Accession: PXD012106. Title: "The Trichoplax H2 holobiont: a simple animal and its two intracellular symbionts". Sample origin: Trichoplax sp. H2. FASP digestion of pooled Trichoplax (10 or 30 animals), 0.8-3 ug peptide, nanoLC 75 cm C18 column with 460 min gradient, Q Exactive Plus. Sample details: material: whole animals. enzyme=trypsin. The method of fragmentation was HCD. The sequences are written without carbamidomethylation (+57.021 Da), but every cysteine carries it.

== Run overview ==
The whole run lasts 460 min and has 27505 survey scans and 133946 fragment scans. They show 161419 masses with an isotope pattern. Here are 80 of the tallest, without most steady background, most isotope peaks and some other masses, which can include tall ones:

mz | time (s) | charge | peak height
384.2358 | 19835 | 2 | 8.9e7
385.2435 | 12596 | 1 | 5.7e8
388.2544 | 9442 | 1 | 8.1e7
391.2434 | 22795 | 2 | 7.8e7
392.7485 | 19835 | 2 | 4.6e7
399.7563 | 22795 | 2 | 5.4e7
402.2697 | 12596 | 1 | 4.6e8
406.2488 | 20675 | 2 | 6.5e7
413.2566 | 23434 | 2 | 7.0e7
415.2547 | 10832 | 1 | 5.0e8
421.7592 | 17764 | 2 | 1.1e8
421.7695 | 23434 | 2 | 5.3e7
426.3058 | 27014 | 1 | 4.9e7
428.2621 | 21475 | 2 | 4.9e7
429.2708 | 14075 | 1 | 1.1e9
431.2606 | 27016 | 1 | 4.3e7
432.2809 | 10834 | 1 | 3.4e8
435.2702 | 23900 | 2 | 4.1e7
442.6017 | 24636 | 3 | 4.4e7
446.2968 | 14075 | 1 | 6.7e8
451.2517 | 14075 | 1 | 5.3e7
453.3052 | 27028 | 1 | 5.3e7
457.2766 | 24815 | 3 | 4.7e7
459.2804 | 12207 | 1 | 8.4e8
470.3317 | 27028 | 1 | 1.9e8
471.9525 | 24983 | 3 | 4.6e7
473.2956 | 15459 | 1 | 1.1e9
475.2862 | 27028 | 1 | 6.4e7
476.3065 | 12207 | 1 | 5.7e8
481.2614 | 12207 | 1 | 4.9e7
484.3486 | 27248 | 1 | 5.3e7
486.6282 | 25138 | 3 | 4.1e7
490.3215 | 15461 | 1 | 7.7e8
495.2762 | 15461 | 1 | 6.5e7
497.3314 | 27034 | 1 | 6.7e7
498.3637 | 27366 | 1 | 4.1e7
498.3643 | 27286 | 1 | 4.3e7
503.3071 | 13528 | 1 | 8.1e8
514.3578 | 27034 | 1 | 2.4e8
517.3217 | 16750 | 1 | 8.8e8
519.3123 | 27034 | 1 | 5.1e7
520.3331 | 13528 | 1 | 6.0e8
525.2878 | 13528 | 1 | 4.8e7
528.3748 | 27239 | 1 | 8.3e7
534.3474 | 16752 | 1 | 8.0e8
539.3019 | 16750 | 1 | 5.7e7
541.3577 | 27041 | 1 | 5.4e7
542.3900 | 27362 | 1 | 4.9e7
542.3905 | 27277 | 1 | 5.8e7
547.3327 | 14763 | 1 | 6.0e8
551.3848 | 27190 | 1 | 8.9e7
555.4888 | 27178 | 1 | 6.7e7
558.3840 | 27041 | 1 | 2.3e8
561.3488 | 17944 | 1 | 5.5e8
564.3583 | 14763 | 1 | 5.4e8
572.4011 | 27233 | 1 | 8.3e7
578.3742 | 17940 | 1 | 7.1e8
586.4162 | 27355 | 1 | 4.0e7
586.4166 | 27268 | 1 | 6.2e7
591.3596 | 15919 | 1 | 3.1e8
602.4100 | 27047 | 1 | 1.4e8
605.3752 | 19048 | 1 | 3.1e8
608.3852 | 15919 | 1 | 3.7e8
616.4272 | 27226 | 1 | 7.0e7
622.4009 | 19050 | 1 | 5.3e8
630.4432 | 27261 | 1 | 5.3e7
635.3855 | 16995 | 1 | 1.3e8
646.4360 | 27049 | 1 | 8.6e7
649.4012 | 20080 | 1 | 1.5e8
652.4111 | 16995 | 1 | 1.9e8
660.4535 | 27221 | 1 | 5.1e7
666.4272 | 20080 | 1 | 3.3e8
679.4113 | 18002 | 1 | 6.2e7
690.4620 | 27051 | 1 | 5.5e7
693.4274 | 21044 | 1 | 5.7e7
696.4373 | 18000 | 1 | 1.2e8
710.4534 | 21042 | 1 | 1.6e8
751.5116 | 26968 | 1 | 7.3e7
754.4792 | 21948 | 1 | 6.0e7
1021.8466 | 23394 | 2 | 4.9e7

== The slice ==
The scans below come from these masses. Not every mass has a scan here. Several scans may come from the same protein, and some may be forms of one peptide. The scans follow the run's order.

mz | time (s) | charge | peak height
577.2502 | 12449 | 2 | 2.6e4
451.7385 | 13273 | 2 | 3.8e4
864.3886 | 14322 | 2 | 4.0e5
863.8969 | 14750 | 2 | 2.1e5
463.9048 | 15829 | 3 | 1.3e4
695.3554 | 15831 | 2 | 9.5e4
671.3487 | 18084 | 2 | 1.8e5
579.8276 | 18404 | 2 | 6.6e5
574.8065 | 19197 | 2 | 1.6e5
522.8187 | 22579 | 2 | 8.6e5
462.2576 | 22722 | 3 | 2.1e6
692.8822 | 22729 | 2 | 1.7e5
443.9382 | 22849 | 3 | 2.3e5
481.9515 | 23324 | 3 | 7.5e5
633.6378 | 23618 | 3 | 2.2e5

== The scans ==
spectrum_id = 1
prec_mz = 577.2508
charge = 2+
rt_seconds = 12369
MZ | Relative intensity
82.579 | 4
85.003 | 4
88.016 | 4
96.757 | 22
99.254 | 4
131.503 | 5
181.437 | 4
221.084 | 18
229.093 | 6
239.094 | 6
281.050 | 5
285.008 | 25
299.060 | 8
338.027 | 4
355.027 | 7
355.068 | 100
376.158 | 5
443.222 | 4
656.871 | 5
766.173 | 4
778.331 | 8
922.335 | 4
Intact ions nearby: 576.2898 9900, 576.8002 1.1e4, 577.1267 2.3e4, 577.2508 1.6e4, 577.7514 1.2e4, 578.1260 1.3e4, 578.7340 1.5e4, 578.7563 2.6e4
Candidate: NNFPASDTCK
Reliability: possible
Alternatives: none
Protein: Eukaryotic translation initiation factor 3 subunit C (TRIADDRAFT_57236, B3RYW2, Trichoplax adhaerens), if the peptide is right
Interpreted peaks: 778.331 is y7+, 229.093 is b2+, 376.158 is b3+

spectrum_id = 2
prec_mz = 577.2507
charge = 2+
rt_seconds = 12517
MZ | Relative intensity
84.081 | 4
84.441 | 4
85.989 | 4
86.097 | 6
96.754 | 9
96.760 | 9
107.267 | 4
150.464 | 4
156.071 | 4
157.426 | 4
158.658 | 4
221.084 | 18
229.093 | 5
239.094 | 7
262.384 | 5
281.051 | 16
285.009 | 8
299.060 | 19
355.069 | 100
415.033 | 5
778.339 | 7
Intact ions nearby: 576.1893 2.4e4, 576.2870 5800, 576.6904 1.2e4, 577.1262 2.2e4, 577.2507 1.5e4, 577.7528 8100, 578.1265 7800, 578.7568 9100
Candidate: NNFPASDTCK
Reliability: possible
Alternatives: none
Protein: Eukaryotic translation initiation factor 3 subunit C (TRIADDRAFT_57236, B3RYW2, Trichoplax adhaerens), if the peptide is right
Interpreted peaks: 778.339 is y7+, 229.093 is b2+, 84.081 is imm(K-NH3)

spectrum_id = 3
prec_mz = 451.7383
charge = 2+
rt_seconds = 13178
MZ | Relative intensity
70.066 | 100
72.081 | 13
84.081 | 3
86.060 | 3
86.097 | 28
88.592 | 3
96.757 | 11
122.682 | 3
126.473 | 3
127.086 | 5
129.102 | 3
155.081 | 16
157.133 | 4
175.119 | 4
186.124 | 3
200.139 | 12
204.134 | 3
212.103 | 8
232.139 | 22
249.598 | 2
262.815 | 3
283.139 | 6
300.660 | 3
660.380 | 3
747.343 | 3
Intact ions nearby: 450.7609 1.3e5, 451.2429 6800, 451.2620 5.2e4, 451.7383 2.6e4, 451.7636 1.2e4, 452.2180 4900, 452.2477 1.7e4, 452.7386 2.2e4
Candidate: unassigned

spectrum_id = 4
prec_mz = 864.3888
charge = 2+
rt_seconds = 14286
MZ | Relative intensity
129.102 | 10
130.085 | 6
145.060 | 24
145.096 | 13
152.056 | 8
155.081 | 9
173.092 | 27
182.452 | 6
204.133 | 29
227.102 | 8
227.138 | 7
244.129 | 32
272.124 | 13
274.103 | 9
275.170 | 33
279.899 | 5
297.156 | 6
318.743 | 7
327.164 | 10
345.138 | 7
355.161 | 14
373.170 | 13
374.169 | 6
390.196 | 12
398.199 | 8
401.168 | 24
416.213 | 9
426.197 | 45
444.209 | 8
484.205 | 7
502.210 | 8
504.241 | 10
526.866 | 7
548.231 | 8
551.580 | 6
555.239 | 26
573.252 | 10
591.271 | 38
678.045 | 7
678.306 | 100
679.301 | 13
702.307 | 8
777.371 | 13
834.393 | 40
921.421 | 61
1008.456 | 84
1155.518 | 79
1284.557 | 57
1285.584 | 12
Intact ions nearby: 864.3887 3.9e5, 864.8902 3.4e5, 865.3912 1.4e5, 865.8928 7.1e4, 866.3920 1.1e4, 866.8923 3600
Candidate: ATN(deam)GVEFSSGVSSNDAGK
Reliability: confident
Alternatives: none
Protein: Voltage-dependent anion-selective channel protein 2 (TRIADDRAFT_38158, B3S657, Trichoplax adhaerens)
Interpreted peaks: 204.133 is y2+, 275.170 is y3+, 390.196 is y4+, 504.241 is y5+, 591.271 is y6+, 678.306 is y7+, 777.371 is y8+, 834.393 is y9+, 921.421 is y10+, 1008.456 is y11+, 1155.518 is y12+, 1284.557 is y13+, 173.092 is b2+, 345.138 is b4+, 444.209 is b5+, 573.252 is b6+, 129.102 is y1-H2O+, 130.085 is y1-NH3+, 373.170 is y4-NH3+, 155.081 is b2-H2O+, 426.197 is b5-H2O+, 555.239 is b6-H2O+, 702.307 is b7-H2O+, 145.096 is a2+, 416.213 is a5+, 145.060 is internal-SG, 244.129 is internal-SGV, 272.124 is internal-N(deam)GV, 274.103 is internal-TN(deam)G, 401.168 is internal-N(deam)GVE

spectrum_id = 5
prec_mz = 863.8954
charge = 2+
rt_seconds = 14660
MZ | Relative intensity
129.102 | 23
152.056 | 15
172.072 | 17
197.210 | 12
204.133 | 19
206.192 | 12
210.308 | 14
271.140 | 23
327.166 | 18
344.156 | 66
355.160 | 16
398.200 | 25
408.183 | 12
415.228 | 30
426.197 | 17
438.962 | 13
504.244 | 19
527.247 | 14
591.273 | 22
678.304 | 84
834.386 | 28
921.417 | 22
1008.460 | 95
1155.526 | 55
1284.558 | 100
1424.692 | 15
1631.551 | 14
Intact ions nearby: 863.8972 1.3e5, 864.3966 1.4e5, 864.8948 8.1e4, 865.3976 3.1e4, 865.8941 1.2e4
Against scan 4, the neutral mass is about 0.99 Da lighter. Recurring here: scan 4's y5+, y6+, y7+, y9+, y10+, y11+, y12+ and y13+. Shifted by that mass: that scan's b4+ to 344.156.
Candidate: ATNGVEFSSGVSSNDAGK
Reliability: confident
Alternatives: none
Protein: Voltage-dependent anion-selective channel protein 2 (TRIADDRAFT_38158, B3S657, Trichoplax adhaerens)
Interpreted peaks: 204.133 is y2+, 504.244 is y5+, 591.273 is y6+, 678.304 is y7+, 834.386 is y9+, 921.417 is y10+, 1008.460 is y11+, 1155.526 is y12+, 1284.558 is y13+, 344.156 is b4+, 129.102 is y1-H2O+, 426.197 is b5-NH3+, 172.072 is internal-NG, 271.140 is internal-NGV

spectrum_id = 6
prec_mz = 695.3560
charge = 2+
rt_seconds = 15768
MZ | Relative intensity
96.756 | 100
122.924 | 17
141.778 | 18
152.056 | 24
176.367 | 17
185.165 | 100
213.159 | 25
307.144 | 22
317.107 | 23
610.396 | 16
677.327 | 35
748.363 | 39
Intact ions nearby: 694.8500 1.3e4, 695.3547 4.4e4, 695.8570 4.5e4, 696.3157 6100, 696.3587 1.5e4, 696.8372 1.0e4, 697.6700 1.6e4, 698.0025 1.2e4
Candidate: LVNSDIAPSSVCK
Reliability: probable
Alternatives: none
Protein: Prosaposin (TRIADDRAFT_64348, B3SAT1, Trichoplax adhaerens)
Interpreted peaks: 307.144 is y2+, 677.327 is y6+, 748.363 is y7+, 213.159 is b2+, 185.165 is a2+, 317.107 is internal-NSD

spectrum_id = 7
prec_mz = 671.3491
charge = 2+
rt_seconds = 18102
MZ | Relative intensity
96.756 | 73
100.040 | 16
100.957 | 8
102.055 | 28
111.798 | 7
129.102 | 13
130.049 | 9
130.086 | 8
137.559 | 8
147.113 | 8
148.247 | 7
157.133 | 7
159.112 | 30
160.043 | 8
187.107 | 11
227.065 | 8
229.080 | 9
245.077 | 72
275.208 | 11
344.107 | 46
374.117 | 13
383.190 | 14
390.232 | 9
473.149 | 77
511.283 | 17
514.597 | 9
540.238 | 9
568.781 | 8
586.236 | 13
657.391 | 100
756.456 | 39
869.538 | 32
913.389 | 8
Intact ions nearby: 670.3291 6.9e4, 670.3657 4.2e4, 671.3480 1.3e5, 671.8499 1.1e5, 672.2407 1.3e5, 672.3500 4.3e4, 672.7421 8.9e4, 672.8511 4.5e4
Candidate: (ac)-GEDEIVPGIDKK
Reliability: confident
Alternatives: none
Protein: Bleomycin hydrolase (TRIADDRAFT_28626, B3S4M2, Trichoplax adhaerens)
Interpreted peaks: 147.113 is y1+, 275.208 is y2+, 390.232 is y3+, 657.391 is y6+, 756.456 is y7+, 869.538 is y8+, 100.040 is b1+, 229.080 is b2+, 344.107 is b3+, 473.149 is b4+, 586.236 is b5+, 129.102 is y1-H2O+, 130.086 is y1-NH3+, 227.065 is internal-ED-H2O, 245.077 is internal-ED, 374.117 is internal-EDE, 383.190 is internal-PGID, 511.283 is internal-PGIDK, 102.055 is imm(E)

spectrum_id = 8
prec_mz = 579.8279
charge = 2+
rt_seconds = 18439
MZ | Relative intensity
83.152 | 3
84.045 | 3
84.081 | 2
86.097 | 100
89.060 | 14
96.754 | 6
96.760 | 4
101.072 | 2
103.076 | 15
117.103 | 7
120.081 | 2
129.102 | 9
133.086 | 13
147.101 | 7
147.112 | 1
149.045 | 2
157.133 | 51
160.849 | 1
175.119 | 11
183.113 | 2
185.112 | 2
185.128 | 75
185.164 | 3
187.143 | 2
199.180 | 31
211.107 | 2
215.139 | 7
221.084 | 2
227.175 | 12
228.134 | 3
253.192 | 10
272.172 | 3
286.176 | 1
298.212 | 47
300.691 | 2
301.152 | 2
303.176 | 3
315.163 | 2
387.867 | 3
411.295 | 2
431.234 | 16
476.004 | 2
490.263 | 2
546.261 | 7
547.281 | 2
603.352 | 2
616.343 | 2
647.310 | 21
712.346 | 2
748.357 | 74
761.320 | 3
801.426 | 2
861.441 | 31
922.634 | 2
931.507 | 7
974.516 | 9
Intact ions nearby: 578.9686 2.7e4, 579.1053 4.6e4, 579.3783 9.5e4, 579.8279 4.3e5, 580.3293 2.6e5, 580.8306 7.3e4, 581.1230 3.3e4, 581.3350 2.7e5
Candidate: ALLITTDQQR
Reliability: confident
Alternatives: none
Protein: Eukaryotic translation initiation factor 3 subunit I (TRIADDRAFT_50764, B3S673, Trichoplax adhaerens)
Interpreted peaks: 175.119 is y1+, 303.176 is y2+, 431.234 is y3+, 546.261 is y4+, 647.310 is y5+, 748.357 is y6+, 861.441 is y7+, 974.516 is y8+, 185.128 is b2+, 298.212 is b3+, 411.295 is b4+, 157.133 is a2+, 187.143 is internal-IT-CO, 199.180 is internal-LL-CO, 215.139 is internal-IT, 227.175 is internal-LL, 84.045 is imm(Q-NH3), 86.097 is imm(L/I), 101.072 is imm(Q)

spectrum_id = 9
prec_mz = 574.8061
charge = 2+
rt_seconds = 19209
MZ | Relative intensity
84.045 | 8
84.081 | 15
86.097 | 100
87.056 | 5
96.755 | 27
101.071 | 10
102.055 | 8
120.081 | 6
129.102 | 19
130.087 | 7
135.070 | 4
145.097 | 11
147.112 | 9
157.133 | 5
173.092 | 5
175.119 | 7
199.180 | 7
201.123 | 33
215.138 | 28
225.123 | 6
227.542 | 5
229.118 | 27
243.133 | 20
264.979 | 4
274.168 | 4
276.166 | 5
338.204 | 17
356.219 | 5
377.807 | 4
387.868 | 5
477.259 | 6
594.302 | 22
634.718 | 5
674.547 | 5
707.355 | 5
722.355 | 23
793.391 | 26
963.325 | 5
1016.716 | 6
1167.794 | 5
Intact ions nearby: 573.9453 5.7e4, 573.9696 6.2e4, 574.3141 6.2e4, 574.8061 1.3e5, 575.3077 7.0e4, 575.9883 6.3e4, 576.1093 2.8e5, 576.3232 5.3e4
Candidate: ELLAQGFSQR
Reliability: confident
Alternatives: none
Protein: Eukaryotic translation initiation factor 3 subunit C (TRIADDRAFT_57236, B3RYW2, Trichoplax adhaerens)
Interpreted peaks: 175.119 is y1+, 594.302 is y5+, 722.355 is y6+, 793.391 is y7+, 243.133 is b2+, 356.219 is b3+, 225.123 is b2-H2O+, 338.204 is b3-H2O+, 102.055 is a1+, 215.138 is a2+, 84.045 is imm(E-H2O), 86.097 is imm(L/I), 101.071 is imm(Q), 120.081 is imm(F)

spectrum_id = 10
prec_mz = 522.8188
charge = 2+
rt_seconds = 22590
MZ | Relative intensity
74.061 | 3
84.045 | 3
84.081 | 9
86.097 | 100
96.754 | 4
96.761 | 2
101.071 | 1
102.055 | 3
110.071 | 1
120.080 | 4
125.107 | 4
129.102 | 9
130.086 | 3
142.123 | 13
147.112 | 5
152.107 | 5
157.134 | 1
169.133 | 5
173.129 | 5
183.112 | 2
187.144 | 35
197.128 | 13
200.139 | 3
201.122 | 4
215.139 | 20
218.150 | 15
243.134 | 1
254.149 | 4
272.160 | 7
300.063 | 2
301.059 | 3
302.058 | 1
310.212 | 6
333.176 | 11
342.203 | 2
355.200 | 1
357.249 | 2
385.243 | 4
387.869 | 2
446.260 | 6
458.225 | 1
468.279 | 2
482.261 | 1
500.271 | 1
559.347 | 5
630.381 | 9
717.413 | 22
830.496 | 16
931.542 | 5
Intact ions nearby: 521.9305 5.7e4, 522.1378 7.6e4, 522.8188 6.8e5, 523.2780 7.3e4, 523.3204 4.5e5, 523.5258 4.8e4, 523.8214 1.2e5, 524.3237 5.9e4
Candidate: LTLSALIDAK
Reliability: confident
Alternatives: none
Protein: Voltage-dependent anion-selective channel protein 2 (TRIADDRAFT_38158, B3S657, Trichoplax adhaerens)
Interpreted peaks: 147.112 is y1+, 218.150 is y2+, 333.176 is y3+, 446.260 is y4+, 559.347 is y5+, 630.381 is y6+, 717.413 is y7+, 830.496 is y8+, 931.542 is y9+, 215.139 is b2+, 129.102 is y1-H2O+, 130.086 is y1-NH3+, 200.139 is y2-H2O+, 201.122 is y2-NH3+, 197.128 is b2-H2O+, 310.212 is b3-H2O+, 468.279 is b5-H2O+, 187.144 is a2+, 254.149 is internal-LSA-H2O, 272.160 is internal-LSA, 342.203 is internal-LID, 385.243 is internal-LSAL, 74.061 is imm(T), 84.081 is imm(K-NH3), 86.097 is imm(L/I)

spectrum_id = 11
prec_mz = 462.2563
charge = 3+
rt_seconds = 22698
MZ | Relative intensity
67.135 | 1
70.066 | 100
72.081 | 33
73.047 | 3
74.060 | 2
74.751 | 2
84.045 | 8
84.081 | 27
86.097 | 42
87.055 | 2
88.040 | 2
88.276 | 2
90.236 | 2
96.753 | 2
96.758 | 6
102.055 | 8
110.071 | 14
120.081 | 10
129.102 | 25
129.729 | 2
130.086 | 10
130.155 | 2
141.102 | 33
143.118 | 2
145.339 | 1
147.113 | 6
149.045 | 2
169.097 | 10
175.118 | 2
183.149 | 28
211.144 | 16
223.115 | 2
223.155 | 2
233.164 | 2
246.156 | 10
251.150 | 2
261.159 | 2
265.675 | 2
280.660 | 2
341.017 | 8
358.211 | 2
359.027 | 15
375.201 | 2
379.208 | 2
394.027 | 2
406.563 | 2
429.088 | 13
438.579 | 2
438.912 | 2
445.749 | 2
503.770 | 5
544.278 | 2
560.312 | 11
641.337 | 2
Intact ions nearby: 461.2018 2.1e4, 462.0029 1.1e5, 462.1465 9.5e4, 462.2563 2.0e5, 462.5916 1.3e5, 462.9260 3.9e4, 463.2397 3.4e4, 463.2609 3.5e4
Candidate: APPLFADLGKEAR
Reliability: probable
Alternatives: none
Protein: Voltage-dependent anion-selective channel protein 2 (TRIADDRAFT_38158, B3S657, Trichoplax adhaerens)
Interpreted peaks: 175.118 is y1+, 246.156 is y2+, 375.201 is y3+, 560.312 is y5+, 280.660 is y5++, 503.770 is y9++, 438.579 is y12+++, 169.097 is b2+, 141.102 is a2+, 183.149 is internal-PL-CO, 211.144 is internal-PL, 233.164 is internal-LF-CO, 261.159 is internal-LF, 358.211 is internal-PLF, 544.278 is internal-PLFAD, 70.066 is imm(P), 84.045 is imm(E-H2O), 84.081 is imm(K-NH3), 86.097 is imm(L/I), 88.040 is imm(D), 102.055 is imm(E), 120.081 is imm(F), 438.912 is y12+++ 13C

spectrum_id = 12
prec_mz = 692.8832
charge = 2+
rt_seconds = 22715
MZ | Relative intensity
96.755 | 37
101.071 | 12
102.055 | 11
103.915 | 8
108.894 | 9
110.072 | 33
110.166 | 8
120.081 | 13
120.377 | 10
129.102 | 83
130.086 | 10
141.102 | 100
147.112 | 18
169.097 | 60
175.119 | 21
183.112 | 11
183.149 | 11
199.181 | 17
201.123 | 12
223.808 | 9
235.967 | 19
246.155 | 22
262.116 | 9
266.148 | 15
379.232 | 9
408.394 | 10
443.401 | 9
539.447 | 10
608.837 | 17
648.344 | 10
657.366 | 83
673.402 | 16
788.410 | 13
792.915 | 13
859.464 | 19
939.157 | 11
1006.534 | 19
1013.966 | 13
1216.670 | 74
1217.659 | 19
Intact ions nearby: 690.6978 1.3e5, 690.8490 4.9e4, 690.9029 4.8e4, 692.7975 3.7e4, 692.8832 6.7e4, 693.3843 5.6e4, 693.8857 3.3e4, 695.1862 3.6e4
Same neutral mass as scan 11, at another charge and at about the same time. Shared peaks include scan 11's b2+, y1+ and y2+.
Candidate: APPLFADLGKEAR
Reliability: confident
Alternatives: none
Protein: Voltage-dependent anion-selective channel protein 2 (TRIADDRAFT_38158, B3S657, Trichoplax adhaerens)
Interpreted peaks: 175.119 is y1+, 246.155 is y2+, 673.402 is y6+, 788.410 is y7+, 859.464 is y8+, 1006.534 is y9+, 1216.670 is y11+, 608.837 is y11++, 657.366 is y12++, 169.097 is b2+, 266.148 is b3+, 379.232 is b4+, 141.102 is a2+, 102.055 is imm(E), 120.081 is imm(F)

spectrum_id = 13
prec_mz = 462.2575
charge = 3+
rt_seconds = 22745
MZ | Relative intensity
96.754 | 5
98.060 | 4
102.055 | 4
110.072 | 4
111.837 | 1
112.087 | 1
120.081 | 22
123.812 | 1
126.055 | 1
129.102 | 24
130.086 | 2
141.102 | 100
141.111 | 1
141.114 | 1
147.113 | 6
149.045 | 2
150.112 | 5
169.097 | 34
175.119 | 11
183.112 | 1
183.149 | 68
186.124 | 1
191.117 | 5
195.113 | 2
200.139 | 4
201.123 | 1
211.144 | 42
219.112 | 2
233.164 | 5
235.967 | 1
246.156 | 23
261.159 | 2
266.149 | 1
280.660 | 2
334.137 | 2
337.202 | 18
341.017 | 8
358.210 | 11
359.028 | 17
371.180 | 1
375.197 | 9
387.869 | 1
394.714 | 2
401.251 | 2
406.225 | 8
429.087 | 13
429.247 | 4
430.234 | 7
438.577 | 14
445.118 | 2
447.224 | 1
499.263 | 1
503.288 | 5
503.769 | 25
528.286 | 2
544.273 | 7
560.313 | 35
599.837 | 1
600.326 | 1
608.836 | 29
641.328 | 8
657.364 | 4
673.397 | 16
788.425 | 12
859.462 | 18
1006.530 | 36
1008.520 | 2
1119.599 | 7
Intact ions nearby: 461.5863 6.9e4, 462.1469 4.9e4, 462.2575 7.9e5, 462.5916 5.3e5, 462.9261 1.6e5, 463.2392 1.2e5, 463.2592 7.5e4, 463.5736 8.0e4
The same neutral mass as scan 12, in a different charge state and at about the same time. The peaks in common include scan 12's y1+, y2+, y6+, y7+, y8+, y9+, y11++ and y12++.
Candidate: APPLFADLGKEAR
Reliability: confident
Alternatives: none
Protein: Voltage-dependent anion-selective channel protein 2 (TRIADDRAFT_38158, B3S657, Trichoplax adhaerens)
Interpreted peaks: 175.119 is y1+, 246.156 is y2+, 375.197 is y3+, 503.288 is y4+, 560.313 is y5+, 280.660 is y5++, 673.397 is y6+, 337.202 is y6++, 788.425 is y7+, 394.714 is y7++, 859.462 is y8+, 430.234 is y8++, 1006.530 is y9+, 503.769 is y9++, 608.836 is y11++, 406.225 is y11+++, 657.364 is y12++, 438.577 is y12+++, 169.097 is b2+, 266.149 is b3+, 599.837 is y11-H2O++, 600.326 is y11-NH3++, 141.102 is a2+, 183.149 is internal-PL-CO, 186.124 is internal-GK, 191.117 is internal-FA-CO, 195.113 is internal-PP, 211.144 is internal-PL, 219.112 is internal-FA, 233.164 is internal-LF-CO, 261.159 is internal-LF, 334.137 is internal-FAD, 358.210 is internal-PLF, 429.247 is internal-PLFA, 447.224 is internal-LFAD, 544.273 is internal-PLFAD, 641.328 is internal-PPLFAD, 102.055 is imm(E), 112.087 is imm(R-NH3), 120.081 is imm(F)

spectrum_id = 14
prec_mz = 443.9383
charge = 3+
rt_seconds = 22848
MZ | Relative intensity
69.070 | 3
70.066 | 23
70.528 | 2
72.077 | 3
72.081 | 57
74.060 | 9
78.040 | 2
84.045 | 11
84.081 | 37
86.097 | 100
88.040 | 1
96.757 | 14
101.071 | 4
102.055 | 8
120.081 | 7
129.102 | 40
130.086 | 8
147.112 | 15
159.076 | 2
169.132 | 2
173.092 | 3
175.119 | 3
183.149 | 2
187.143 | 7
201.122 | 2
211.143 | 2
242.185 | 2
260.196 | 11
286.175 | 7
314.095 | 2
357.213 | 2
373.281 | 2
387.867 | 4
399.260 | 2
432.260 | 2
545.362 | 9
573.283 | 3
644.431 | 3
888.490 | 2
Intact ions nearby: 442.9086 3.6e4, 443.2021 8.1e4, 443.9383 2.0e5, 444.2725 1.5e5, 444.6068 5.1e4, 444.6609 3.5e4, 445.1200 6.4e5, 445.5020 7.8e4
Candidate: LKDESIVTAIIK
Reliability: probable
Alternatives: none
Protein: Eukaryotic translation initiation factor 3 subunit C (TRIADDRAFT_57236, B3RYW2, Trichoplax adhaerens)
Interpreted peaks: 147.112 is y1+, 74.060 is y1++, 260.196 is y2+, 373.281 is y3+, 187.143 is y3++, 545.362 is y5+, 644.431 is y6+, 242.185 is b2+, 357.213 is b3+, 573.283 is b5+, 129.102 is y1-H2O+, 130.086 is y1-NH3+, 173.092 is internal-TA, 201.122 is internal-SI, 286.175 is internal-TAI, 399.260 is internal-TAII, 72.081 is imm(V), 84.045 is imm(E-H2O), 84.081 is imm(K-NH3), 86.097 is imm(L/I), 88.040 is imm(D), 102.055 is imm(E)

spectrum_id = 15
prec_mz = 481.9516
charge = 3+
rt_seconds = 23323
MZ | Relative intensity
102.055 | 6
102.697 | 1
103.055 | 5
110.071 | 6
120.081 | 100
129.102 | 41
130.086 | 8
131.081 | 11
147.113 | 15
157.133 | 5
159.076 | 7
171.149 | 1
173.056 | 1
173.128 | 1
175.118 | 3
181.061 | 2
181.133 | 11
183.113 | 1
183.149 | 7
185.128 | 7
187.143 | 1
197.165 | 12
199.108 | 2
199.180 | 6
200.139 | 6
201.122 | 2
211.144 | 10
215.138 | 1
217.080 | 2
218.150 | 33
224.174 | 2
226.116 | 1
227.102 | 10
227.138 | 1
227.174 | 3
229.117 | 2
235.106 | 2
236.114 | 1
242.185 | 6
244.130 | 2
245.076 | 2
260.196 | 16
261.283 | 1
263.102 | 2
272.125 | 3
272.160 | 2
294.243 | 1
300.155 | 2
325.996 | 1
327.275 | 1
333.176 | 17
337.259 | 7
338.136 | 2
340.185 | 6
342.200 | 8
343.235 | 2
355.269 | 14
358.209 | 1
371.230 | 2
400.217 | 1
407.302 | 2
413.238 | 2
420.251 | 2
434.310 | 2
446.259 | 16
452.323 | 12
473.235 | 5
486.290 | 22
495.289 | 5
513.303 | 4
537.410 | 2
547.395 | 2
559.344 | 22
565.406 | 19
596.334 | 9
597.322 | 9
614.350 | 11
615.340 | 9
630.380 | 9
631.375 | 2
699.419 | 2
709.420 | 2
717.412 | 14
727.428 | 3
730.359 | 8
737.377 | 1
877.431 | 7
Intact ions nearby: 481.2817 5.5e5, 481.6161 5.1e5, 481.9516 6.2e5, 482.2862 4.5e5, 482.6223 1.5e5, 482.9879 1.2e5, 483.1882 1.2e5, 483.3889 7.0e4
Relative to scan 10, the neutral mass is about 399.21 Da heavier. Recurring here: scan 10's y1+, y2+, y3+, y4+, y5+, y6+ and y7+. Moved by the same mass: scan 10's b2+ to 614.350 (b6+ here).
Candidate: DGVKLTLSALIDAK
Reliability: confident
Alternatives: none
Protein: Voltage-dependent anion-selective channel protein 2 (TRIADDRAFT_38158, B3S657, Trichoplax adhaerens)
Interpreted peaks: 147.113 is y1+, 218.150 is y2+, 333.176 is y3+, 446.259 is y4+, 559.344 is y5+, 630.380 is y6+, 717.412 is y7+, 173.056 is b2+, 272.125 is b3+, 400.217 is b4+, 513.303 is b5+, 614.350 is b6+, 727.428 is b7+, 129.102 is y1-H2O+, 130.086 is y1-NH3+, 200.139 is y2-H2O+, 201.122 is y2-NH3+, 495.289 is b5-H2O+, 596.334 is b6-H2O+, 597.322 is b6-NH3+, 709.420 is b7-H2O+, 244.130 is a3+, 272.160 is internal-LSA, 300.155 is internal-IDA, 342.200 is internal-LID, 343.235 is internal-KLT, 413.238 is internal-ALID

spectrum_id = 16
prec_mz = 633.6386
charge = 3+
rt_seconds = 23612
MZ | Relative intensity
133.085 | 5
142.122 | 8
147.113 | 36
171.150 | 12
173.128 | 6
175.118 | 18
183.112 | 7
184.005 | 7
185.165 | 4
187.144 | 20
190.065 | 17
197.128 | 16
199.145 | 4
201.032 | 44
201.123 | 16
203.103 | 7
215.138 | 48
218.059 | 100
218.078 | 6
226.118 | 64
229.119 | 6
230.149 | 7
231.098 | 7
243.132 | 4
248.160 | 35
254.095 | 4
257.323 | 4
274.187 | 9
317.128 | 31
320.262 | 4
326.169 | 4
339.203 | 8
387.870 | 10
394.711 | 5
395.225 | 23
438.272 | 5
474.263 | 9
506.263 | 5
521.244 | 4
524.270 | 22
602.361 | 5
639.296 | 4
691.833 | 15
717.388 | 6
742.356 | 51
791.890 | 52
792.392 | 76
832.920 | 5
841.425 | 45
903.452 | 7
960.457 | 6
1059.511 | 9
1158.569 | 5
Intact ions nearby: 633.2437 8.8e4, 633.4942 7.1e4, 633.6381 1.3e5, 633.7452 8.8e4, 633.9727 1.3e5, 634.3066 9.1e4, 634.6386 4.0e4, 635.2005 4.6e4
Candidate: GCVVTLVERMDDEFTK
Reliability: confident
Alternatives: none
Protein: Eukaryotic translation initiation factor 3 subunit C (TRIADDRAFT_57236, B3RYW2, Trichoplax adhaerens)
Interpreted peaks: 147.113 is y1+, 248.160 is y2+, 395.225 is y3+, 524.270 is y4+, 639.296 is y5+, 691.833 is y11++, 742.356 is y12++, 791.890 is y13++, 841.425 is y14++, 218.059 is b2+, 317.128 is b3+, 230.149 is y2-H2O+, 506.263 is y4-H2O+, 190.065 is a2+, 171.150 is internal-VV-CO, 173.128 is internal-VT-CO, 183.112 is internal-VT-H2O, 187.144 is internal-TL-CO, 197.128 is internal-TL-H2O, 199.145 is internal-VV, 201.123 is internal-VT, 215.138 is internal-TL, 229.119 is internal-VE, 792.392 is y13++ 13C

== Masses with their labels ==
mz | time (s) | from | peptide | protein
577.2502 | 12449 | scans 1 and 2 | NNFPASDTCK (uncertain) | Eukaryotic translation initiation factor 3 subunit C (B3RYW2), if the peptide is right
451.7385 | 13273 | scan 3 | unknown | -
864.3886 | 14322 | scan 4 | ATN(deam)GVEFSSGVSSNDAGK | Voltage-dependent anion-selective channel protein 2 (B3S657)
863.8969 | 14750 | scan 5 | ATNGVEFSSGVSSNDAGK | Voltage-dependent anion-selective channel protein 2 (B3S657)
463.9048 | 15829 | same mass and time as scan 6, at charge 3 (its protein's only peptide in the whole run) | LVNSDIAPSSVCK | Prosaposin (B3SAT1) (rests on one peptide)
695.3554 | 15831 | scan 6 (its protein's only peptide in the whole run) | LVNSDIAPSSVCK | Prosaposin (B3SAT1) (rests on one peptide)
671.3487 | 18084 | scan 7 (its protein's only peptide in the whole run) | (ac)-GEDEIVPGIDKK | Bleomycin hydrolase (B3S4M2) (rests on one peptide)
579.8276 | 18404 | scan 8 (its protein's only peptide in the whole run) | ALLITTDQQR | Eukaryotic translation initiation factor 3 subunit I (B3S673) (rests on one peptide)
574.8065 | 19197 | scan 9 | ELLAQGFSQR | Eukaryotic translation initiation factor 3 subunit C (B3RYW2)
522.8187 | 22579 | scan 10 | LTLSALIDAK | Voltage-dependent anion-selective channel protein 2 (B3S657)
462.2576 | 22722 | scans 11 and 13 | APPLFADLGKEAR | Voltage-dependent anion-selective channel protein 2 (B3S657)
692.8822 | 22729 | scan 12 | APPLFADLGKEAR | Voltage-dependent anion-selective channel protein 2 (B3S657)
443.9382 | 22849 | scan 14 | LKDESIVTAIIK | Eukaryotic translation initiation factor 3 subunit C (B3RYW2)
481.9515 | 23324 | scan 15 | DGVKLTLSALIDAK | Voltage-dependent anion-selective channel protein 2 (B3S657)
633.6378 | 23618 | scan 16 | GCVVTLVERMDDEFTK | Eukaryotic translation initiation factor 3 subunit C (B3RYW2)

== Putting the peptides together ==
- Scans 4, 5, 10, 11, 12, 13 and 15: 4 peptides of Voltage-dependent anion-selective channel protein 2 (TRIADDRAFT_38158, B3S657, Trichoplax adhaerens). These scans cover residues 2-14, 34-51 and 251-264 of its 281 residues.
- Scans 9, 14 and 16: 3 peptides of Eukaryotic translation initiation factor 3 subunit C (TRIADDRAFT_57236, B3RYW2, Trichoplax adhaerens). These scans cover residues 401-416, 432-443 and 607-616 of its 893 residues. Scans 1 and 2 may belong here too.